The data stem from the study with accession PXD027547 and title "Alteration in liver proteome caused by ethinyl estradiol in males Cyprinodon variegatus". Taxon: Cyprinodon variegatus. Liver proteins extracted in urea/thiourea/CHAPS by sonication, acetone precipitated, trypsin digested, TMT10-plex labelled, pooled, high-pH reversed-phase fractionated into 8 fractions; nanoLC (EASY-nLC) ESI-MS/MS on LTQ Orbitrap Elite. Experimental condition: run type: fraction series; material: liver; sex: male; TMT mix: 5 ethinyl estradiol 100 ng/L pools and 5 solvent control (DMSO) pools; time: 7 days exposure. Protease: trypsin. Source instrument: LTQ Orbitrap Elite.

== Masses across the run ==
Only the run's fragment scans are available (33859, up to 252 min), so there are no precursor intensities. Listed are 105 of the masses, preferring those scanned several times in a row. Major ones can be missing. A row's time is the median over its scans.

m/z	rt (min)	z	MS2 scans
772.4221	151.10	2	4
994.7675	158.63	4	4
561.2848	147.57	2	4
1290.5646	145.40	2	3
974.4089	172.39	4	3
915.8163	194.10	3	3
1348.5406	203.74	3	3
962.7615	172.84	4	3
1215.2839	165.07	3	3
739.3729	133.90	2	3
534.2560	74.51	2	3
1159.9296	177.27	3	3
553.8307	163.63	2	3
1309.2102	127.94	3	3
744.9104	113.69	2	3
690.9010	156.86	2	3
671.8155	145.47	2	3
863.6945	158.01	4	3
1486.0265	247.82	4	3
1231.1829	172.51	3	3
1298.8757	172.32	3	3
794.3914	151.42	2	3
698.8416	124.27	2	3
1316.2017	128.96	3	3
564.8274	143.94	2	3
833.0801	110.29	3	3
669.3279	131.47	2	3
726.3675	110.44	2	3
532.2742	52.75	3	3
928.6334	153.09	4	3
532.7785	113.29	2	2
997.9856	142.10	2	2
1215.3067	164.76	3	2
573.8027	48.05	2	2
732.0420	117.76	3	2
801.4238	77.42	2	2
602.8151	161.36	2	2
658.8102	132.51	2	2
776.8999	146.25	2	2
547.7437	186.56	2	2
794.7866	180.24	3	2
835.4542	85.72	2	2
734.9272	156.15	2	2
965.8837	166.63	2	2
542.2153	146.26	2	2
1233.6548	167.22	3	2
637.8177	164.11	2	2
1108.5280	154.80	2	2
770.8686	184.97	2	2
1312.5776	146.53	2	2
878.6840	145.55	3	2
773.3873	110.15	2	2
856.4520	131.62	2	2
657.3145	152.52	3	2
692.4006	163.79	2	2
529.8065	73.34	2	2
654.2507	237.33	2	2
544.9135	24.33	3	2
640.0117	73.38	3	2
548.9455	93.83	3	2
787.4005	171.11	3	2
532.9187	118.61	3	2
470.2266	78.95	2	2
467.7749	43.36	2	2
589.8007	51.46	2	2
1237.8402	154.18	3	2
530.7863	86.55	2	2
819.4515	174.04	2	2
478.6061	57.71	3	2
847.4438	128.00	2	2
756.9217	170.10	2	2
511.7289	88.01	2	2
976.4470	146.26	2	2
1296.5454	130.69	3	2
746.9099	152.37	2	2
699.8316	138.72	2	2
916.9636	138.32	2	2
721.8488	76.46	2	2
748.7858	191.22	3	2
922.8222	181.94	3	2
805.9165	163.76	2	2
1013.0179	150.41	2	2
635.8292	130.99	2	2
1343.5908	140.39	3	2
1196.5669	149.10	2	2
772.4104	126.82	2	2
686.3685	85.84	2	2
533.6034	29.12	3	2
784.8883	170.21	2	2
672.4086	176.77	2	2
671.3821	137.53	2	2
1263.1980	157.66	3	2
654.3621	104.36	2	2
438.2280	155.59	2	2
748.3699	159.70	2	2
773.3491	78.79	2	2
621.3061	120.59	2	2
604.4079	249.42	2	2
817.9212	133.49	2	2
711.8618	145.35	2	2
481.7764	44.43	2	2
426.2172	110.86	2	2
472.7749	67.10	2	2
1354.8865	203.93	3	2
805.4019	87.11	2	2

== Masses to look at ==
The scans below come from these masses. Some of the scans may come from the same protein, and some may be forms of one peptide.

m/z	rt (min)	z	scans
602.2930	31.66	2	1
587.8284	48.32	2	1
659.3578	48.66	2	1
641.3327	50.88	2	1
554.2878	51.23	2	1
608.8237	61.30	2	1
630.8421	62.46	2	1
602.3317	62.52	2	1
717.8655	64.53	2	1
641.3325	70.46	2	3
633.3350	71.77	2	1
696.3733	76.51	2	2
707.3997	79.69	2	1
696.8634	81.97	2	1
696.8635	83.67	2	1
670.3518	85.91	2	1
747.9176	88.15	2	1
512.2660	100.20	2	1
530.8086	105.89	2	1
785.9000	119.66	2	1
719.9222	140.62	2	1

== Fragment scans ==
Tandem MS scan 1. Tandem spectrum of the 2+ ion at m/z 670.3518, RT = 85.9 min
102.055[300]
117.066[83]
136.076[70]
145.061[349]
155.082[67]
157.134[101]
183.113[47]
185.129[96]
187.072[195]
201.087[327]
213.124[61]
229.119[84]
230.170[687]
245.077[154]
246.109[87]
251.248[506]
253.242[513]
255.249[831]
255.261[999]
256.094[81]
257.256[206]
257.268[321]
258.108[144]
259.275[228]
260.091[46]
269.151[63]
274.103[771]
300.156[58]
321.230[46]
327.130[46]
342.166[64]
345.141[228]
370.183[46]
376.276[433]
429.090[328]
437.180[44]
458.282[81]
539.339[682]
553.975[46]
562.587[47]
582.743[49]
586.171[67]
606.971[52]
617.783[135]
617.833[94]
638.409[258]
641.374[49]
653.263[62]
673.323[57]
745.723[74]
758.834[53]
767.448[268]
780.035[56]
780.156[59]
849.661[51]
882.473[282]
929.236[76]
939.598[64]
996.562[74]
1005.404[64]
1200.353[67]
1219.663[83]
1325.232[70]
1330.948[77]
Peptide: SGEALDEVYK(tmt), high, 99%
From: Carotenoid-cleaving dioxygenase, mitochondrial (A0A3Q2DIA0)
Fragment ions:
m/z 376.28: y1
m/z 539.34: y2
m/z 638.41: y3
m/z 767.45: y4
m/z 882.47: y5
m/z 145.06: b2
m/z 274.10: b3
m/z 345.14: b4
m/z 617.83: y9-H2O^2
m/z 256.09: b3-H2O
m/z 327.13: b4-H2O
m/z 117.07: a2
m/z 246.11: a3
m/z 258.11: int. GEA
m/z 300.16: int. ALD
m/z 102.06: imm. E
m/z 136.08: imm. Y
m/z 230.17: tag ion

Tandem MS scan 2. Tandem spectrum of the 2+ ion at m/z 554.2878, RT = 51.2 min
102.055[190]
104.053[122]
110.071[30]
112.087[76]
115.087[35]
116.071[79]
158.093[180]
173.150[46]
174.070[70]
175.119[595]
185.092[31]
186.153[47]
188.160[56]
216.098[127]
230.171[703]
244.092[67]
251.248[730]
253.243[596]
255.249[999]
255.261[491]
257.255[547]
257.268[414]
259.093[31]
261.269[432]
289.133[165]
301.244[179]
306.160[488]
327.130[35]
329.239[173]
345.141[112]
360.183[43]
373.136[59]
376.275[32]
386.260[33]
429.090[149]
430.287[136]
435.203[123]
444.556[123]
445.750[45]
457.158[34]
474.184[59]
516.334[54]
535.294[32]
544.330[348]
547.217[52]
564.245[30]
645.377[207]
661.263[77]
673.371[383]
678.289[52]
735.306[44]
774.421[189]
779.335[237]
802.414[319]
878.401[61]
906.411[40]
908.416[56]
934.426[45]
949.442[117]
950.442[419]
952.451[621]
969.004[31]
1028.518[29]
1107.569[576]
Peptide: (tmt)-VTNEEMR, fairly high, 95%
From: Transmembrane protein 214 (A0A3Q2DH80)
Fragment ions:
m/z 175.12: y1
m/z 306.16: y2
m/z 435.20: y3
m/z 564.25: y4
m/z 678.29: y5
m/z 779.34: y6
m/z 329.24: b1
m/z 430.29: b2
m/z 544.33: b3
m/z 673.37: b4
m/z 802.41: b5
m/z 158.09: y1-NH3
m/z 289.13: y2-NH3
m/z 547.22: y4-NH3
m/z 661.26: y5-NH3
m/z 301.24: a1
m/z 516.33: a3
m/z 645.38: a4
m/z 774.42: a5
m/z 1107.57: precursor
m/z 327.13: int. TNE-H2O
m/z 345.14: int. TNE
m/z 373.14: int. NEE
m/z 474.18: int. TNEE
m/z 102.06: imm. E
m/z 104.05: imm. M
m/z 112.09: imm. R-NH3
m/z 230.17: tag ion

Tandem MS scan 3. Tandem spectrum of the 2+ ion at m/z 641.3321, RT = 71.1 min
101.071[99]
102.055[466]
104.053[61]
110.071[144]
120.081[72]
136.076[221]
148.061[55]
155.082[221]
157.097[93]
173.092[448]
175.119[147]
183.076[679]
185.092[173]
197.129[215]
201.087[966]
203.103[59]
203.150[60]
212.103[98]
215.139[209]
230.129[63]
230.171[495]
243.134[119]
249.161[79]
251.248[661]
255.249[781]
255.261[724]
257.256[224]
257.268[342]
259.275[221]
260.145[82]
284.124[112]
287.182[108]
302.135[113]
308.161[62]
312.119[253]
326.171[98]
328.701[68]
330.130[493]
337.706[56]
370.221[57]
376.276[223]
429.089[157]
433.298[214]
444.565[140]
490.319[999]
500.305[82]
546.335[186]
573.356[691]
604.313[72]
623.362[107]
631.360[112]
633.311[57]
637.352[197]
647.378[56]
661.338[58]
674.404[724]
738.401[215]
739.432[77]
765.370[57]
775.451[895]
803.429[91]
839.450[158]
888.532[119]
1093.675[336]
Peptide: EAEITTM(ox)GGK(tmt), high, 99%
From: Fatty acid-binding protein, liver-type (A0A3Q2GN34)
Fragment ions:
m/z 376.28: y1
m/z 433.30: y2
m/z 490.32: y3
m/z 637.35: y4
m/z 738.40: y5
m/z 839.45: y6
m/z 201.09: b2
m/z 330.13: b3
m/z 573.36: y4-CH4SO
m/z 674.40: y5-CH4SO
m/z 775.45: y6-CH4SO
m/z 888.53: y7-CH4SO
m/z 183.08: b2-H2O
m/z 312.12: b3-H2O
m/z 102.06: a1
m/z 173.09: a2
m/z 302.14: a3
m/z 104.05: imm. M
m/z 230.17: tag ion

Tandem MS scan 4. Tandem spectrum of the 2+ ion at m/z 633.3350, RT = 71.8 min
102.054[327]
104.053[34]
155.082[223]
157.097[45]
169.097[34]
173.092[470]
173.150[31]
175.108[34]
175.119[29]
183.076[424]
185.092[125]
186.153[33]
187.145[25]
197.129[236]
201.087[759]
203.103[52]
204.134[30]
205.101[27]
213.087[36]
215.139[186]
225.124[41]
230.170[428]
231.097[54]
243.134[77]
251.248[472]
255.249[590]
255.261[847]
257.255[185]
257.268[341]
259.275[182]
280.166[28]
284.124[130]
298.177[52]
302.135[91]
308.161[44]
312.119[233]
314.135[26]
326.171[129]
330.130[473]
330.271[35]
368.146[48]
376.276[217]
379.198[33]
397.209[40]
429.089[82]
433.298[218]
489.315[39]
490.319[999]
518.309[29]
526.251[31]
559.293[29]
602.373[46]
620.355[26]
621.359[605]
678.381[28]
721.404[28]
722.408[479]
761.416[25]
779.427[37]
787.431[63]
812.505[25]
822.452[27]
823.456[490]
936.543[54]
Against scan 3, the neutral mass is about 15.99 Da lighter. Shared peaks include scan 3's b2, b3, y1, y2 and y3. Shifted by that mass: scan 3's y4 to 621.36, y5 to 722.41, y6 to 823.46.
Peptide: EAEITTMGGK(tmt), high, 99%
From: Fatty acid-binding protein, liver-type (A0A3Q2GN34)
Fragment ions:
m/z 376.28: y1
m/z 433.30: y2
m/z 490.32: y3
m/z 621.36: y4
m/z 722.41: y5
m/z 823.46: y6
m/z 936.54: y7
m/z 201.09: b2
m/z 330.13: b3
m/z 183.08: b2-H2O
m/z 312.12: b3-H2O
m/z 526.25: b5-H2O
m/z 102.05: a1
m/z 173.09: a2
m/z 302.14: a3
m/z 175.11: int. TT-CO
m/z 185.09: int. TT-H2O
m/z 187.15: int. IT-CO
m/z 197.13: int. IT-H2O
m/z 203.10: int. TT
m/z 215.14: int. IT
m/z 225.12: int. EI-H2O
m/z 243.13: int. EI
m/z 104.05: imm. M
m/z 230.17: tag ion

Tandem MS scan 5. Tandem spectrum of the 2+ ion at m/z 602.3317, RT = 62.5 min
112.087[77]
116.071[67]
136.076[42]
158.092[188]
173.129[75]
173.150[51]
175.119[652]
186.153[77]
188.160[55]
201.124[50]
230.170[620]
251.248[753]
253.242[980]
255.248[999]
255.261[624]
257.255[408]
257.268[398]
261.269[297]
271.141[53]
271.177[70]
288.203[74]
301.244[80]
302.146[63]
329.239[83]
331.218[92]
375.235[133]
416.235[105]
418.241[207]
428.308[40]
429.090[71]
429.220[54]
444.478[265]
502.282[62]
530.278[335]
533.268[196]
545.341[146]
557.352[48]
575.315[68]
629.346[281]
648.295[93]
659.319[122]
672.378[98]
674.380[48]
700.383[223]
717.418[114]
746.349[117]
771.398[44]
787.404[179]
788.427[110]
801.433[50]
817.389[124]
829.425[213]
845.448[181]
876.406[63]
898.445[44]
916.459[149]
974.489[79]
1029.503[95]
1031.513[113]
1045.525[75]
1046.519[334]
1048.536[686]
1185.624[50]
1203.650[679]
Peptide: (tmt)-EGNVAESIR, high, 99%
From: UDP-glucose 4-epimerase (A0A3Q2FNY4)
Fragment ions:
m/z 175.12: y1
m/z 288.20: y2
m/z 375.24: y3
m/z 575.32: y5
m/z 674.38: y6
m/z 788.43: y7
m/z 845.45: y8
m/z 416.24: b2
m/z 530.28: b3
m/z 629.35: b4
m/z 700.38: b5
m/z 829.43: b6
m/z 916.46: b7
m/z 158.09: y1-NH3
m/z 271.18: y2-NH3
m/z 771.40: y7-NH3
m/z 898.45: b7-H2O
m/z 331.22: a1
m/z 502.28: a3
m/z 801.43: a6
m/z 1203.65: precursor
m/z 271.14: int. GNV
m/z 112.09: imm. R-NH3
m/z 230.17: tag ion

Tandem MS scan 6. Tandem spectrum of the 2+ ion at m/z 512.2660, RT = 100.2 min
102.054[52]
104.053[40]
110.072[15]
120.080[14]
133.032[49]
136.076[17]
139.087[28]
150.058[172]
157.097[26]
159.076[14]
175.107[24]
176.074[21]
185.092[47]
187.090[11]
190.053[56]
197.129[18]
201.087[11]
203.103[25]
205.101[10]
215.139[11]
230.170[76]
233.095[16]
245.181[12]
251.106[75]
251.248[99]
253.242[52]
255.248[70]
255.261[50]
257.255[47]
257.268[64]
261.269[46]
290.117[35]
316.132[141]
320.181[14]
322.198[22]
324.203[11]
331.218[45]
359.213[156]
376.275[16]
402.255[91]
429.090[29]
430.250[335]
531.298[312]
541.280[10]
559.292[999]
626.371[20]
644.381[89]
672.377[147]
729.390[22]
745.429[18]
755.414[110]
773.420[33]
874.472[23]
Peptide: (tmt)-EAEITTM, high, 99%
From: Fatty acid-binding protein, liver-type (A0A3Q2GN34)
Fragment ions:
m/z 150.06: y1
m/z 251.11: y2
m/z 359.21: b1
m/z 430.25: b2
m/z 559.29: b3
m/z 672.38: b4
m/z 773.42: b5
m/z 874.47: b6
m/z 233.10: y2-H2O
m/z 541.28: b3-H2O
m/z 755.41: b5-H2O
m/z 331.22: a1
m/z 402.26: a2
m/z 531.30: a3
m/z 644.38: a4
m/z 745.43: a5
m/z 175.11: int. TT-CO
m/z 185.09: int. TT-H2O
m/z 197.13: int. IT-H2O
m/z 201.09: int. AE
m/z 203.10: int. TT
m/z 215.14: int. IT
m/z 102.05: imm. E
m/z 104.05: imm. M
m/z 230.17: tag ion

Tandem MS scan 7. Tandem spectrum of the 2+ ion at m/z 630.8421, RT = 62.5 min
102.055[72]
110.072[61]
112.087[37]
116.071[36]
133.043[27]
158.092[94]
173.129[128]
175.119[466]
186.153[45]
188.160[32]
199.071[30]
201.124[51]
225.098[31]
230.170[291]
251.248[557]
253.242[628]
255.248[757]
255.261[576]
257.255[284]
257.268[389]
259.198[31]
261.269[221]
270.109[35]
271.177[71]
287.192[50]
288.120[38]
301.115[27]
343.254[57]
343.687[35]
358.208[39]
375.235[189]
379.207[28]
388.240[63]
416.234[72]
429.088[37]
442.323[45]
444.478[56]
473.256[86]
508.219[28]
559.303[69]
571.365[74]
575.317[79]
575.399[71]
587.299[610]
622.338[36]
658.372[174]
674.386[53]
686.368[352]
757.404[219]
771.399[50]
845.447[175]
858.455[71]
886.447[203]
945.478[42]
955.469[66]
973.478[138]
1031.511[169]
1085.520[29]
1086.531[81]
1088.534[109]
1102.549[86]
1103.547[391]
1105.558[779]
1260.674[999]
Relative to scan 5, this peptide measures about 57.02 Da heavier. Recurring here: scan 5's y1, y3, y5, y6 and y8. Shifted by that mass: that scan's b2 to 473.26 (b3 here), b3 to 587.30 (b4 here), b4 to 686.37 (b5 here), b5 to 757.40 (b6 here), b6 to 886.45 (b7 here).
Peptide: (tmt)-GEGNVAESIR, high, 99%
From: UDP-glucose 4-epimerase (A0A3Q2FNY4)
Fragment ions:
m/z 175.12: y1
m/z 375.24: y3
m/z 575.32: y5
m/z 674.39: y6
m/z 845.45: y8
m/z 287.19: b1
m/z 416.23: b2
m/z 473.26: b3
m/z 587.30: b4
m/z 686.37: b5
m/z 757.40: b6
m/z 886.45: b7
m/z 973.48: b8
m/z 158.09: y1-NH3
m/z 271.18: y2-NH3
m/z 358.21: y3-NH3
m/z 771.40: y7-NH3
m/z 955.47: b8-H2O
m/z 259.20: a1
m/z 388.24: a2
m/z 559.30: a4
m/z 658.37: a5
m/z 858.46: a7
m/z 1260.67: precursor
m/z 270.11: int. AES-H2O
m/z 288.12: int. AES
m/z 301.12: int. EGN
m/z 102.06: imm. E
m/z 112.09: imm. R-NH3
m/z 230.17: tag ion

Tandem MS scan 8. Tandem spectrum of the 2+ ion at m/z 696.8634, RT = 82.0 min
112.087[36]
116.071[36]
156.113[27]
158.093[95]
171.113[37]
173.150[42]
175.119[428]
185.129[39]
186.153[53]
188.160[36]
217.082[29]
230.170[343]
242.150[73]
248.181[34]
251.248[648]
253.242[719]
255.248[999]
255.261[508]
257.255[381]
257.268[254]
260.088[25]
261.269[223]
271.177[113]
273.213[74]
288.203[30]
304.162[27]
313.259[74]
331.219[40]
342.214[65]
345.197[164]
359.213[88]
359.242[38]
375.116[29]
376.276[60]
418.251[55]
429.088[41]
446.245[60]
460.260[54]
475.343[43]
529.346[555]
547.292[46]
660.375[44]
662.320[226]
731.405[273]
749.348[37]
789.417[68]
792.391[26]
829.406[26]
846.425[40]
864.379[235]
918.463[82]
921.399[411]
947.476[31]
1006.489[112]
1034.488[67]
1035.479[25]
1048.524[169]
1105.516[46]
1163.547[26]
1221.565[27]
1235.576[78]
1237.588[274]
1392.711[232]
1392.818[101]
Peptide: (tmt)-DTTDSN(deam)GLALR, high, 99%
From: D-arabinitol 2-dehydrogenase [ribulose-forming] (A0A3Q2EF93)
Fragment ions:
m/z 175.12: y1
m/z 288.20: y2
m/z 359.24: y3
m/z 529.35: y5
m/z 731.41: y7
m/z 846.43: y8
m/z 947.48: y9
m/z 1048.52: y10
m/z 345.20: b1
m/z 446.25: b2
m/z 547.29: b3
m/z 662.32: b4
m/z 749.35: b5
m/z 864.38: b6
m/z 921.40: b7
m/z 1034.49: b8
m/z 1105.52: b9
m/z 158.09: y1-NH3
m/z 271.18: y2-NH3
m/z 342.21: y3-NH3
m/z 829.41: y8-NH3
m/z 418.25: a2
m/z 1006.49: a8
m/z 1392.71: precursor
m/z 242.15: int. GLA
m/z 260.09: int. SN(deam)G
m/z 375.12: int. DSN(deam)G
m/z 112.09: imm. R-NH3
m/z 230.17: tag ion

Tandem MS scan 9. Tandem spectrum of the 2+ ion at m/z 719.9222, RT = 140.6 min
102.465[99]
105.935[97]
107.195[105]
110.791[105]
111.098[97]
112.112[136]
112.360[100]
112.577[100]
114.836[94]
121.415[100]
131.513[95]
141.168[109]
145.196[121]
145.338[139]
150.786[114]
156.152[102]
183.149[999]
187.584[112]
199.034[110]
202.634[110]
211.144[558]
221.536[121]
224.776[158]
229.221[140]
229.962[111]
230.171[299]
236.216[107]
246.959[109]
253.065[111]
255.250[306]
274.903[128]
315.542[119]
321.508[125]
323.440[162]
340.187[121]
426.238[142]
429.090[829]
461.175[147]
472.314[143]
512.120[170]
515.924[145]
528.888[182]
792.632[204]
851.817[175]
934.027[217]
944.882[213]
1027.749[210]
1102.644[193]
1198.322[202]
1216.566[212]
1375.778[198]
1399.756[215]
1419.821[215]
Peptide: unassigned

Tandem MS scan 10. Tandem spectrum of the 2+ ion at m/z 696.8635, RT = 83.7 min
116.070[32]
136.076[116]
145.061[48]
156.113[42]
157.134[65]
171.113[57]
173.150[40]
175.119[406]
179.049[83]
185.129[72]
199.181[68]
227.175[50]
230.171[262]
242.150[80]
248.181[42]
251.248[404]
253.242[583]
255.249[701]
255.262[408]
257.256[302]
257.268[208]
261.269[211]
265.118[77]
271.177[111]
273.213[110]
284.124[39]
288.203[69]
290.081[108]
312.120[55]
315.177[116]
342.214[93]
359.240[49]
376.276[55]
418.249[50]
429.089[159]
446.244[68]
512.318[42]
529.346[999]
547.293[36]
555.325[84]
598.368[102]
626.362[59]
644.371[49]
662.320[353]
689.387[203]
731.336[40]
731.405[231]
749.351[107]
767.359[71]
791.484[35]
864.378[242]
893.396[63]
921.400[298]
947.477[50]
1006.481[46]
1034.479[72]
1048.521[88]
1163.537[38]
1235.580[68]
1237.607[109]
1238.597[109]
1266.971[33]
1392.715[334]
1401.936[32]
Same precursor as scan 8, but 2 min later. Shared peaks include scan 8's b8, y1, y2, y3, y5, y7, y9 and y10.
Peptide: (tmt)-DTTDSN(deam)GLALR, high, 99%
From: D-arabinitol 2-dehydrogenase [ribulose-forming] (A0A3Q2EF93)
Fragment ions:
m/z 175.12: y1
m/z 288.20: y2
m/z 359.24: y3
m/z 529.35: y5
m/z 644.37: y6
m/z 731.41: y7
m/z 947.48: y9
m/z 1048.52: y10
m/z 446.24: b2
m/z 547.29: b3
m/z 662.32: b4
m/z 749.35: b5
m/z 864.38: b6
m/z 921.40: b7
m/z 1034.48: b8
m/z 271.18: y2-NH3
m/z 342.21: y3-NH3
m/z 512.32: y5-NH3
m/z 731.34: b5-H2O
m/z 418.25: a2
m/z 1392.72: precursor
m/z 242.15: int. GLA
m/z 230.17: tag ion

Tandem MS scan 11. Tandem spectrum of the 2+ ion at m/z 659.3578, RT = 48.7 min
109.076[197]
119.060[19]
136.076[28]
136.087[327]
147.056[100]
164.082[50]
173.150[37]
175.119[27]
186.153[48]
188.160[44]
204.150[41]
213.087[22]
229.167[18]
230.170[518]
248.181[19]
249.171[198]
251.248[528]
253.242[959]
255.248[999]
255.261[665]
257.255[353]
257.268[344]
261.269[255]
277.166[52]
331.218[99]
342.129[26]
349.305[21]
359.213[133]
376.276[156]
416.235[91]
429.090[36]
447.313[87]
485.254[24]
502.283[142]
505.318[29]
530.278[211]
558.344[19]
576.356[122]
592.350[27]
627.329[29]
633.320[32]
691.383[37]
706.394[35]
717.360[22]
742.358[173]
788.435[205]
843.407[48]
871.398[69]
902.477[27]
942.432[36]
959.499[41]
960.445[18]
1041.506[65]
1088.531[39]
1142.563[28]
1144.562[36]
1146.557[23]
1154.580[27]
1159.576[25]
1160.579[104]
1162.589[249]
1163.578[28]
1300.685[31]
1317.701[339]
Peptide: (tmt)-EGNPDEAK(tmt), high, 99%
From: Carotenoid-cleaving dioxygenase, mitochondrial (A0A3Q2DIA0)
Fragment ions:
m/z 376.28: y1
m/z 447.31: y2
m/z 576.36: y3
m/z 691.38: y4
m/z 788.44: y5
m/z 902.48: y6
m/z 959.50: y7
m/z 359.21: b1
m/z 416.24: b2
m/z 530.28: b3
m/z 627.33: b4
m/z 742.36: b5
m/z 871.40: b6
m/z 942.43: b7
m/z 558.34: y3-H2O
m/z 331.22: a1
m/z 502.28: a3
m/z 843.41: a6
m/z 1317.70: precursor
m/z 230.17: tag ion

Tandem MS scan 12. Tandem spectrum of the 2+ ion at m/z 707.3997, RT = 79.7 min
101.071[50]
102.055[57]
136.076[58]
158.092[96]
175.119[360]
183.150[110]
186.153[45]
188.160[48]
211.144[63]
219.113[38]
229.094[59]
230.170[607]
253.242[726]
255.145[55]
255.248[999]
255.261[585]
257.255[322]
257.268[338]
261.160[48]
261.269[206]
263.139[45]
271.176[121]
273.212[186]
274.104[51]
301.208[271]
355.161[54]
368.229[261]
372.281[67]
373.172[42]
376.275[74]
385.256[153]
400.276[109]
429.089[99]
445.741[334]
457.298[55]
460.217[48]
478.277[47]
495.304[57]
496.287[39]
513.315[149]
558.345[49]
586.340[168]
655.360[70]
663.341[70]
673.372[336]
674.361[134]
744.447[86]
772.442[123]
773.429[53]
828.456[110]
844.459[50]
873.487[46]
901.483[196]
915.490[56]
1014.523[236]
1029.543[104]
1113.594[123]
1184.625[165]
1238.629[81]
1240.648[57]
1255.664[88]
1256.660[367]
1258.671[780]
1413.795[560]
Peptide: (tmt)-AVGESVEQPLR, high, 99%
From: UDP-glucose 4-epimerase (A0A3Q2FNY4)
Fragment ions:
m/z 175.12: y1
m/z 385.26: y3
m/z 513.32: y4
m/z 828.46: y7
m/z 1014.52: y9
m/z 1113.59: y10
m/z 301.21: b1
m/z 400.28: b2
m/z 457.30: b3
m/z 586.34: b4
m/z 673.37: b5
m/z 772.44: b6
m/z 901.48: b7
m/z 1029.54: b8
m/z 158.09: y1-NH3
m/z 271.18: y2-NH3
m/z 368.23: y3-NH3
m/z 495.30: y4-H2O
m/z 496.29: y4-NH3
m/z 655.36: b5-H2O
m/z 273.21: a1
m/z 372.28: a2
m/z 558.35: a4
m/z 744.45: a6
m/z 873.49: a7
m/z 1413.80: precursor
m/z 274.10: int. GES
m/z 355.16: int. EQP
m/z 373.17: int. VGES
m/z 101.07: imm. Q
m/z 102.06: imm. E
m/z 230.17: tag ion

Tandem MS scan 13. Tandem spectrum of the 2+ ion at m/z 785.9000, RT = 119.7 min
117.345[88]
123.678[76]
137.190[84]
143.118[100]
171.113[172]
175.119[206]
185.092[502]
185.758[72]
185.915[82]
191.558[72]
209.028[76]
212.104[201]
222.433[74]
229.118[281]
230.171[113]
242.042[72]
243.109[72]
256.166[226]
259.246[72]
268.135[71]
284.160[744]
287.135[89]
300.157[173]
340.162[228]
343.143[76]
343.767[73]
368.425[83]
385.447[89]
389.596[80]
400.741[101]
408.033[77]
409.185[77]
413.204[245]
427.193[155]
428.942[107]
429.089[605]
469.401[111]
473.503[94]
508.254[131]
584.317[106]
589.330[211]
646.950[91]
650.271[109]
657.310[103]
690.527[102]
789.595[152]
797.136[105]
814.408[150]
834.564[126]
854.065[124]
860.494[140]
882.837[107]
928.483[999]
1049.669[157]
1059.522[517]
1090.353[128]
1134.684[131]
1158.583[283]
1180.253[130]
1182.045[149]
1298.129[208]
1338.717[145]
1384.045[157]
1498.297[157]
Peptide: (ac)-AAVEVMPNQSVVER, fairly high, 95%
From: Perilipin (A0A3Q2E7Y8)
Fragment ions:
m/z 175.12: y1
m/z 589.33: y5
m/z 928.48: y8
m/z 1059.52: y9
m/z 1158.58: y10
m/z 185.09: b2
m/z 284.16: b3
m/z 413.20: b4
m/z 287.14: y2-NH3
m/z 814.41: y7-NH3
m/z 256.17: a3
m/z 300.16: int. AVE
m/z 340.16: int. PNQ
m/z 343.14: int. MPN
m/z 427.19: int. PNQS

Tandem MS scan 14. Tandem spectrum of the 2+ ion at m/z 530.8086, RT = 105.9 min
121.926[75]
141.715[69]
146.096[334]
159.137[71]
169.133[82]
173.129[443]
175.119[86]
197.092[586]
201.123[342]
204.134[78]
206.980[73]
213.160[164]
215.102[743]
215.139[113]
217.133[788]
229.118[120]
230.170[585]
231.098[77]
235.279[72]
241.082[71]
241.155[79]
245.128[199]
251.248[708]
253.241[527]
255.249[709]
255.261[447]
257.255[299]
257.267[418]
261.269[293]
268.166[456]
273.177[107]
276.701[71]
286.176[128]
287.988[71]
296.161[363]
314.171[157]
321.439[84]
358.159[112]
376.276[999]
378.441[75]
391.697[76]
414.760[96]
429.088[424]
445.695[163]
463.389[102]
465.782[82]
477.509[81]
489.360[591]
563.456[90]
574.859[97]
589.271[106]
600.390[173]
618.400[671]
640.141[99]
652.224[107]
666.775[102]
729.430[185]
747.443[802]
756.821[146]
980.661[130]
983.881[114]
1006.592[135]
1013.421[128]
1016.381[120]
Peptide: (ac)-ATVEELK(tmt), high, 99%
From: Ubiquitin-like modifier-activating enzyme 5 (A0A3Q2DNS5)
Fragment ions:
m/z 376.28: y1
m/z 489.36: y2
m/z 618.40: y3
m/z 747.44: y4
m/z 215.10: b2
m/z 314.17: b3
m/z 600.39: y3-H2O
m/z 729.43: y4-H2O
m/z 414.76: y5-H2O^2
m/z 197.09: b2-H2O
m/z 296.16: b3-H2O
m/z 286.18: a3
m/z 358.16: int. VEE
m/z 230.17: tag ion

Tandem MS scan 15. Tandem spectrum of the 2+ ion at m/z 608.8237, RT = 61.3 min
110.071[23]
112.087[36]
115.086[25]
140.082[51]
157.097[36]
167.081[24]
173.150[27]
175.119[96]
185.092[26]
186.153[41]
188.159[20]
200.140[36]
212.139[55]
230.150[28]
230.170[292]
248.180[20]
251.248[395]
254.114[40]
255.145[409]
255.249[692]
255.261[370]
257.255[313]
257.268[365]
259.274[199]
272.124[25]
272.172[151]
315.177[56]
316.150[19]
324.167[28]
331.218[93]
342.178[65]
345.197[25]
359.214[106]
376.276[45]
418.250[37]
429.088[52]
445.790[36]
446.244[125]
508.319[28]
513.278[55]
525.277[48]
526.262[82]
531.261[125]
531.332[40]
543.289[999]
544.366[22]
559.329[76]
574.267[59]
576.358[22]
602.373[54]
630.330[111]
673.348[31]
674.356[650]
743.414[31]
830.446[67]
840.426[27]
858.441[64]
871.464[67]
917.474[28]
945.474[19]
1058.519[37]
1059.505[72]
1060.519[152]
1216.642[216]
Peptide: (tmt)-ESLDPSSPR, fairly high, 90%
From: Cytochrome P450 2J2-like (A0A3Q2CA23)
Fragment ions:
m/z 175.12: y1
m/z 272.17: y2
m/z 543.29: y5
m/z 359.21: b1
m/z 446.24: b2
m/z 559.33: b3
m/z 674.36: b4
m/z 858.44: b6
m/z 945.47: b7
m/z 255.15: y2-NH3
m/z 342.18: y3-NH3
m/z 525.28: y5-H2O
m/z 526.26: y5-NH3
m/z 840.43: b6-H2O
m/z 331.22: a1
m/z 418.25: a2
m/z 531.33: a3
m/z 830.45: a6
m/z 917.47: a7
m/z 1216.64: precursor
m/z 157.10: int. PS-CO
m/z 167.08: int. PS-H2O
m/z 185.09: int. PS
m/z 254.11: int. PSS-H2O
m/z 272.12: int. PSS
m/z 316.15: int. SLD
m/z 112.09: imm. R-NH3
m/z 230.17: tag ion

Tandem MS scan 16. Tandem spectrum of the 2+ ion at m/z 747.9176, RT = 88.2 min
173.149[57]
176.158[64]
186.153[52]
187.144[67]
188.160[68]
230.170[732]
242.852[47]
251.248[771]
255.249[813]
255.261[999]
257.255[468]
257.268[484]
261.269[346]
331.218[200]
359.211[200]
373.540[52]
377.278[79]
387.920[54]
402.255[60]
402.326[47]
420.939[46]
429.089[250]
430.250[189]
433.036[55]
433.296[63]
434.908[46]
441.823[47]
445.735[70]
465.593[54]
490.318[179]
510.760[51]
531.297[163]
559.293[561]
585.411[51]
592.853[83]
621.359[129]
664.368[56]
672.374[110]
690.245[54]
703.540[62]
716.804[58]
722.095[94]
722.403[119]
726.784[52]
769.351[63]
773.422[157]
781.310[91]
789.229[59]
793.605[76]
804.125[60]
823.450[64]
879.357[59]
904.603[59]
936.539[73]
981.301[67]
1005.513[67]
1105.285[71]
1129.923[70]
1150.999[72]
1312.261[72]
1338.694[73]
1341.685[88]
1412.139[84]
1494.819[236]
Compared with scan 4, the neutral mass is about 229.17 Da heavier. Shared peaks include scan 4's y2, y3, y4, y5, y6 and y7. Moved by the same mass: scan 4's b2 to 430.25, b3 to 559.29.
Peptide: (tmt)-EAEITTMGGK(tmt), high, 99%
From: Fatty acid-binding protein, liver-type (A0A3Q2GN34)
Fragment ions:
m/z 433.30: y2
m/z 490.32: y3
m/z 621.36: y4
m/z 722.40: y5
m/z 823.45: y6
m/z 936.54: y7
m/z 359.21: b1
m/z 430.25: b2
m/z 559.29: b3
m/z 672.37: b4
m/z 773.42: b5
m/z 1005.51: b7
m/z 331.22: a1
m/z 402.26: a2
m/z 531.30: a3
m/z 1494.82: precursor
m/z 230.17: tag ion

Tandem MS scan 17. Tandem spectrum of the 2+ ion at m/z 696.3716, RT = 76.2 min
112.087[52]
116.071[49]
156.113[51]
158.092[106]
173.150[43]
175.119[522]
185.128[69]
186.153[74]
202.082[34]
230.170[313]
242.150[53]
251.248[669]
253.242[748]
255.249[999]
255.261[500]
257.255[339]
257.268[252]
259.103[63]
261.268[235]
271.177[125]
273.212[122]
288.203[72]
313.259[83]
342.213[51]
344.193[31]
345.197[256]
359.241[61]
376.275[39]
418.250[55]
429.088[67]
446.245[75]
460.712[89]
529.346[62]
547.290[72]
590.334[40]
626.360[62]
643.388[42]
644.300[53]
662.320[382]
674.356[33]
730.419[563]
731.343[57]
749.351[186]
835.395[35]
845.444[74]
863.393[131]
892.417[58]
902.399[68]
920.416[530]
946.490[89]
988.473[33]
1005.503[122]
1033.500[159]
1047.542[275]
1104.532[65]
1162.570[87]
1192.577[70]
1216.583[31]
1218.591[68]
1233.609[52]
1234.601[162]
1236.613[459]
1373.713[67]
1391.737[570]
Relative to scan 8, the neutral mass is about 0.98 Da lighter. The peaks in common include that scan's b2, b3, b4, b5, y1, y2, y3 and y5. Moved by the same mass: scan 8's b6 to 863.39, b7 to 920.42, b8 to 1033.50, b9 to 1104.53, y7 to 730.42.
Peptide: (tmt)-DTTDSNGLALR, high, 99%
From: D-arabinitol 2-dehydrogenase [ribulose-forming] (A0A3Q2EF93)
Fragment ions:
m/z 175.12: y1
m/z 288.20: y2
m/z 359.24: y3
m/z 529.35: y5
m/z 643.39: y6
m/z 730.42: y7
m/z 845.44: y8
m/z 946.49: y9
m/z 1047.54: y10
m/z 345.20: b1
m/z 446.25: b2
m/z 547.29: b3
m/z 662.32: b4
m/z 749.35: b5
m/z 863.39: b6
m/z 920.42: b7
m/z 1033.50: b8
m/z 1104.53: b9
m/z 158.09: y1-NH3
m/z 271.18: y2-NH3
m/z 342.21: y3-NH3
m/z 626.36: y6-NH3
m/z 731.34: b5-H2O
m/z 902.40: b7-H2O
m/z 418.25: a2
m/z 835.40: a6
m/z 892.42: a7
m/z 1005.50: a8
m/z 1391.74: precursor
m/z 242.15: int. GLA
m/z 259.10: int. SNG
m/z 112.09: imm. R-NH3
m/z 230.17: tag ion

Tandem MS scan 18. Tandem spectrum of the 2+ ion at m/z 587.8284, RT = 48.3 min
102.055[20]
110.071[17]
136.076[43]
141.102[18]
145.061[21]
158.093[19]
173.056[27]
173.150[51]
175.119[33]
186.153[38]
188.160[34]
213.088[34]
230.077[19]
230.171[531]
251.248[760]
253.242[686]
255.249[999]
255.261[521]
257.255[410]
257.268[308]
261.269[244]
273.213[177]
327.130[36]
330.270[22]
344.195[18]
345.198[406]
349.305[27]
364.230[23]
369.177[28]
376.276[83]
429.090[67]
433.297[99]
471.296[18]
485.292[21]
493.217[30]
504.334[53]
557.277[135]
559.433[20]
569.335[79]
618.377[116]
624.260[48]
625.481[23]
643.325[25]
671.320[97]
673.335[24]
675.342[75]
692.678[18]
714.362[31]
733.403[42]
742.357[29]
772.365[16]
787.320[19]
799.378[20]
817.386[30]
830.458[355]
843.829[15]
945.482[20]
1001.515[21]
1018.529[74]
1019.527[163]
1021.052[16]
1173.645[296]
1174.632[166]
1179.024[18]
Peptide: (tmt)-DPDNAGK(tmt), fairly high, 90%
From: Si:ch211-210c8.6 (A0A3Q2DYS3)
Fragment ions:
m/z 376.28: y1
m/z 433.30: y2
m/z 504.33: y3
m/z 618.38: y4
m/z 733.40: y5
m/z 830.46: y6
m/z 345.20: b1
m/z 557.28: b3
m/z 671.32: b4
m/z 742.36: b5
m/z 799.38: b6
m/z 643.33: a4
m/z 714.36: a5
m/z 230.17: tag ion

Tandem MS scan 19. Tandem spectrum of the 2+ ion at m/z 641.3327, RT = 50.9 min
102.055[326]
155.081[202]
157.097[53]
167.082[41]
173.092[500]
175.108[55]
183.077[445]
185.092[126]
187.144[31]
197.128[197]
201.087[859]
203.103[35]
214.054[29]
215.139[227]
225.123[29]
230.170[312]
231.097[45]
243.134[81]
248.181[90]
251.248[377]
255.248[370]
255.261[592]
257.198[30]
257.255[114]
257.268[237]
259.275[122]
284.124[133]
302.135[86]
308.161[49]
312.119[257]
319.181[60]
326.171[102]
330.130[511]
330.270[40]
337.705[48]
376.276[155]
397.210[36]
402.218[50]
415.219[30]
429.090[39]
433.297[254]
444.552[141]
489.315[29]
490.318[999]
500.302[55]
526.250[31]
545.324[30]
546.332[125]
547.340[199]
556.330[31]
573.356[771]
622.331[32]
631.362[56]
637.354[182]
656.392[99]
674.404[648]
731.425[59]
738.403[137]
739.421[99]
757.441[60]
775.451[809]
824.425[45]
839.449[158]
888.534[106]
The same precursor as scan 3, but 20 min earlier. Recurring here: that scan's b2, b3, y1, y2, y3, y4, y5 and y6.
Peptide: EAEITTM(ox)GGK(tmt), high, 99%
From: Fatty acid-binding protein, liver-type (A0A3Q2GN34)
Fragment ions:
m/z 376.28: y1
m/z 433.30: y2
m/z 490.32: y3
m/z 637.35: y4
m/z 738.40: y5
m/z 839.45: y6
m/z 201.09: b2
m/z 330.13: b3
m/z 573.36: y4-CH4SO
m/z 674.40: y5-CH4SO
m/z 775.45: y6-CH4SO
m/z 888.53: y7-CH4SO
m/z 183.08: b2-H2O
m/z 312.12: b3-H2O
m/z 526.25: b5-H2O
m/z 102.06: a1
m/z 173.09: a2
m/z 302.14: a3
m/z 415.22: int. AEIT
m/z 230.17: tag ion

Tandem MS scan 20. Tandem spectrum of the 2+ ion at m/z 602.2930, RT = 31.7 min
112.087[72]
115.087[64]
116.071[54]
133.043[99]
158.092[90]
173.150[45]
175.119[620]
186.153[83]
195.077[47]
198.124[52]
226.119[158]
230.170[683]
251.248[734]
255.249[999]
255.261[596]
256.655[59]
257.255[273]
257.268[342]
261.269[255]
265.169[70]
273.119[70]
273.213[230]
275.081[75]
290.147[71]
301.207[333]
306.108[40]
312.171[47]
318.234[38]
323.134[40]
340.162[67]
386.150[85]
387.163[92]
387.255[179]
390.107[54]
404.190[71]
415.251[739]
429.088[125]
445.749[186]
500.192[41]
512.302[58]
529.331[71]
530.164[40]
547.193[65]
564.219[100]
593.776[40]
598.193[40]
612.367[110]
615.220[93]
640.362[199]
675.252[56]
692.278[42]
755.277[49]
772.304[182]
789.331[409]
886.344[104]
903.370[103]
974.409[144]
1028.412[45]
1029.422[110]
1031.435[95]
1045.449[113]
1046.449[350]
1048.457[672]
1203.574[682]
Peptide: (tmt)-ANPQC(cam)NDR, high, 99%
From: Ubiquitin-like modifier-activating enzyme 5 (A0A3Q2DNS5)
Fragment ions:
m/z 175.12: y1
m/z 290.15: y2
m/z 404.19: y3
m/z 564.22: y4
m/z 692.28: y5
m/z 789.33: y6
m/z 903.37: y7
m/z 301.21: b1
m/z 415.25: b2
m/z 512.30: b3
m/z 640.36: b4
m/z 158.09: y1-NH3
m/z 273.12: y2-NH3
m/z 387.16: y3-NH3
m/z 547.19: y4-NH3
m/z 675.25: y5-NH3
m/z 772.30: y6-NH3
m/z 886.34: y7-NH3
m/z 273.21: a1
m/z 387.26: a2
m/z 612.37: a4
m/z 593.78: precursor-NH3^2
m/z 1203.57: precursor
m/z 340.16: int. NPQ
m/z 386.15: int. PQC(cam)
m/z 390.11: int. C(cam)ND
m/z 500.19: int. NPQC(cam)
m/z 615.22: int. PQC(cam)ND
m/z 112.09: imm. R-NH3
m/z 133.04: imm. C(cam)
m/z 230.17: tag ion

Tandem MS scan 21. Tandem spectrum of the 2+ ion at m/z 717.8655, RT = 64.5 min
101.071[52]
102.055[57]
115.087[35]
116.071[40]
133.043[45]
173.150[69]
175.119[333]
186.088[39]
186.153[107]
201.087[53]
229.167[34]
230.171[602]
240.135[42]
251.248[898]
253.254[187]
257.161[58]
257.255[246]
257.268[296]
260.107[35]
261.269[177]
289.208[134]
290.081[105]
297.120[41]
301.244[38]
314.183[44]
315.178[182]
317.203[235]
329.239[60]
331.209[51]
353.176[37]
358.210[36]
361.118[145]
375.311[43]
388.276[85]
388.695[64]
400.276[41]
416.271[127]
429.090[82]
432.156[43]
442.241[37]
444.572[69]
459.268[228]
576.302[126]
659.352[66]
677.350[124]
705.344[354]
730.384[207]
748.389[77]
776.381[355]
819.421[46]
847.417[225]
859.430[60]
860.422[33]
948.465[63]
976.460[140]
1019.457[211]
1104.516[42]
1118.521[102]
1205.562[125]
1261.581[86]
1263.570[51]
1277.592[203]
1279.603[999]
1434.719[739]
Peptide: (tmt)-SVC(cam)EAAEQGVR, high, 99%
From: Perilipin (A0A3Q2E7Y8)
Fragment ions:
m/z 175.12: y1
m/z 331.21: y3
m/z 459.27: y4
m/z 659.35: y6
m/z 730.38: y7
m/z 859.43: y8
m/z 1019.46: y9
m/z 1118.52: y10
m/z 317.20: b1
m/z 416.27: b2
m/z 576.30: b3
m/z 705.34: b4
m/z 776.38: b5
m/z 847.42: b6
m/z 976.46: b7
m/z 1104.52: b8
m/z 257.16: y2-NH3
m/z 314.18: y3-NH3
m/z 442.24: y4-NH3
m/z 289.21: a1
m/z 388.28: a2
m/z 677.35: a4
m/z 748.39: a5
m/z 819.42: a6
m/z 948.47: a7
m/z 1434.72: precursor
m/z 361.12: int. C(cam)EA
m/z 432.16: int. C(cam)EAA
m/z 101.07: imm. Q
m/z 102.06: imm. E
m/z 133.04: imm. C(cam)
m/z 230.17: tag ion

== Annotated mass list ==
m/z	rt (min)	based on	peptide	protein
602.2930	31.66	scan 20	(tmt)-ANPQC(cam)NDR	Ubiquitin-like modifier-activating enzyme 5 (A0A3Q2DNS5)
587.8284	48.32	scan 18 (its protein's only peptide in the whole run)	(tmt)-DPDNAGK(tmt)	Si:ch211-210c8.6 (A0A3Q2DYS3) (rests on one peptide)
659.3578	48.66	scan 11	(tmt)-EGNPDEAK(tmt)	Carotenoid-cleaving dioxygenase, mitochondrial (A0A3Q2DIA0)
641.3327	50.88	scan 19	EAEITTM(ox)GGK(tmt)	Fatty acid-binding protein, liver-type (A0A3Q2GN34)
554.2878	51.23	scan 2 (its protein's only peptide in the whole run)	(tmt)-VTNEEMR	Transmembrane protein 214 (A0A3Q2DH80) (rests on one peptide)
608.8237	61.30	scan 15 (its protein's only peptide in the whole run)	(tmt)-ESLDPSSPR	Cytochrome P450 2J2-like (A0A3Q2CA23) (rests on one peptide)
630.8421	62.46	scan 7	(tmt)-GEGNVAESIR	UDP-glucose 4-epimerase (A0A3Q2FNY4)
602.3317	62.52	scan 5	(tmt)-EGNVAESIR	UDP-glucose 4-epimerase (A0A3Q2FNY4)
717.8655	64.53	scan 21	(tmt)-SVC(cam)EAAEQGVR	Perilipin (A0A3Q2E7Y8)
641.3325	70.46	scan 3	EAEITTM(ox)GGK(tmt)	Fatty acid-binding protein, liver-type (A0A3Q2GN34)
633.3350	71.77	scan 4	EAEITTMGGK(tmt)	Fatty acid-binding protein, liver-type (A0A3Q2GN34)
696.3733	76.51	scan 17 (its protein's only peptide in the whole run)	(tmt)-DTTDSNGLALR	D-arabinitol 2-dehydrogenase [ribulose-forming] (A0A3Q2EF93) (rests on one peptide)
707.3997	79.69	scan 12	(tmt)-AVGESVEQPLR	UDP-glucose 4-epimerase (A0A3Q2FNY4)
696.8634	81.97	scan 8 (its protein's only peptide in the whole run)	(tmt)-DTTDSN(deam)GLALR	D-arabinitol 2-dehydrogenase [ribulose-forming] (A0A3Q2EF93) (rests on one peptide)
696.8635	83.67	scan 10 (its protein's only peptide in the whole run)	(tmt)-DTTDSN(deam)GLALR	D-arabinitol 2-dehydrogenase [ribulose-forming] (A0A3Q2EF93) (rests on one peptide)
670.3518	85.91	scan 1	SGEALDEVYK(tmt)	Carotenoid-cleaving dioxygenase, mitochondrial (A0A3Q2DIA0)
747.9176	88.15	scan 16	(tmt)-EAEITTMGGK(tmt)	Fatty acid-binding protein, liver-type (A0A3Q2GN34)
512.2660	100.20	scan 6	(tmt)-EAEITTM	Fatty acid-binding protein, liver-type (A0A3Q2GN34)
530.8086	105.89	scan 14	(ac)-ATVEELK(tmt)	Ubiquitin-like modifier-activating enzyme 5 (A0A3Q2DNS5)
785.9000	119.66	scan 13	(ac)-AAVEVMPNQSVVER	Perilipin (A0A3Q2E7Y8)
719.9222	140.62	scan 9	no label	-

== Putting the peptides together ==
- Scans 1 and 11: 2 peptides of Carotenoid-cleaving dioxygenase, mitochondrial (A0A3Q2DIA0). These scans cover residues 6-13 and 363-372 of its 551 residues.
- Scans 3, 4, 6, 16 and 19: 2 peptides of Fatty acid-binding protein, liver-type (A0A3Q2GN34). These scans cover residues 68-77 of its 126 residues.
- Scans 5, 7 and 12: 3 peptides of UDP-glucose 4-epimerase (A0A3Q2FNY4). These scans cover residues 41-50 and 93-103 of its 350 residues.
- Scans 13 and 21: 2 peptides of Perilipin (A0A3Q2E7Y8). These scans cover residues 2-15 and 45-55 of its 439 residues.
- Scans 14 and 20: 2 peptides of Ubiquitin-like modifier-activating enzyme 5 (A0A3Q2DNS5). These scans cover residues 2-8 and 296-303 of its 400 residues.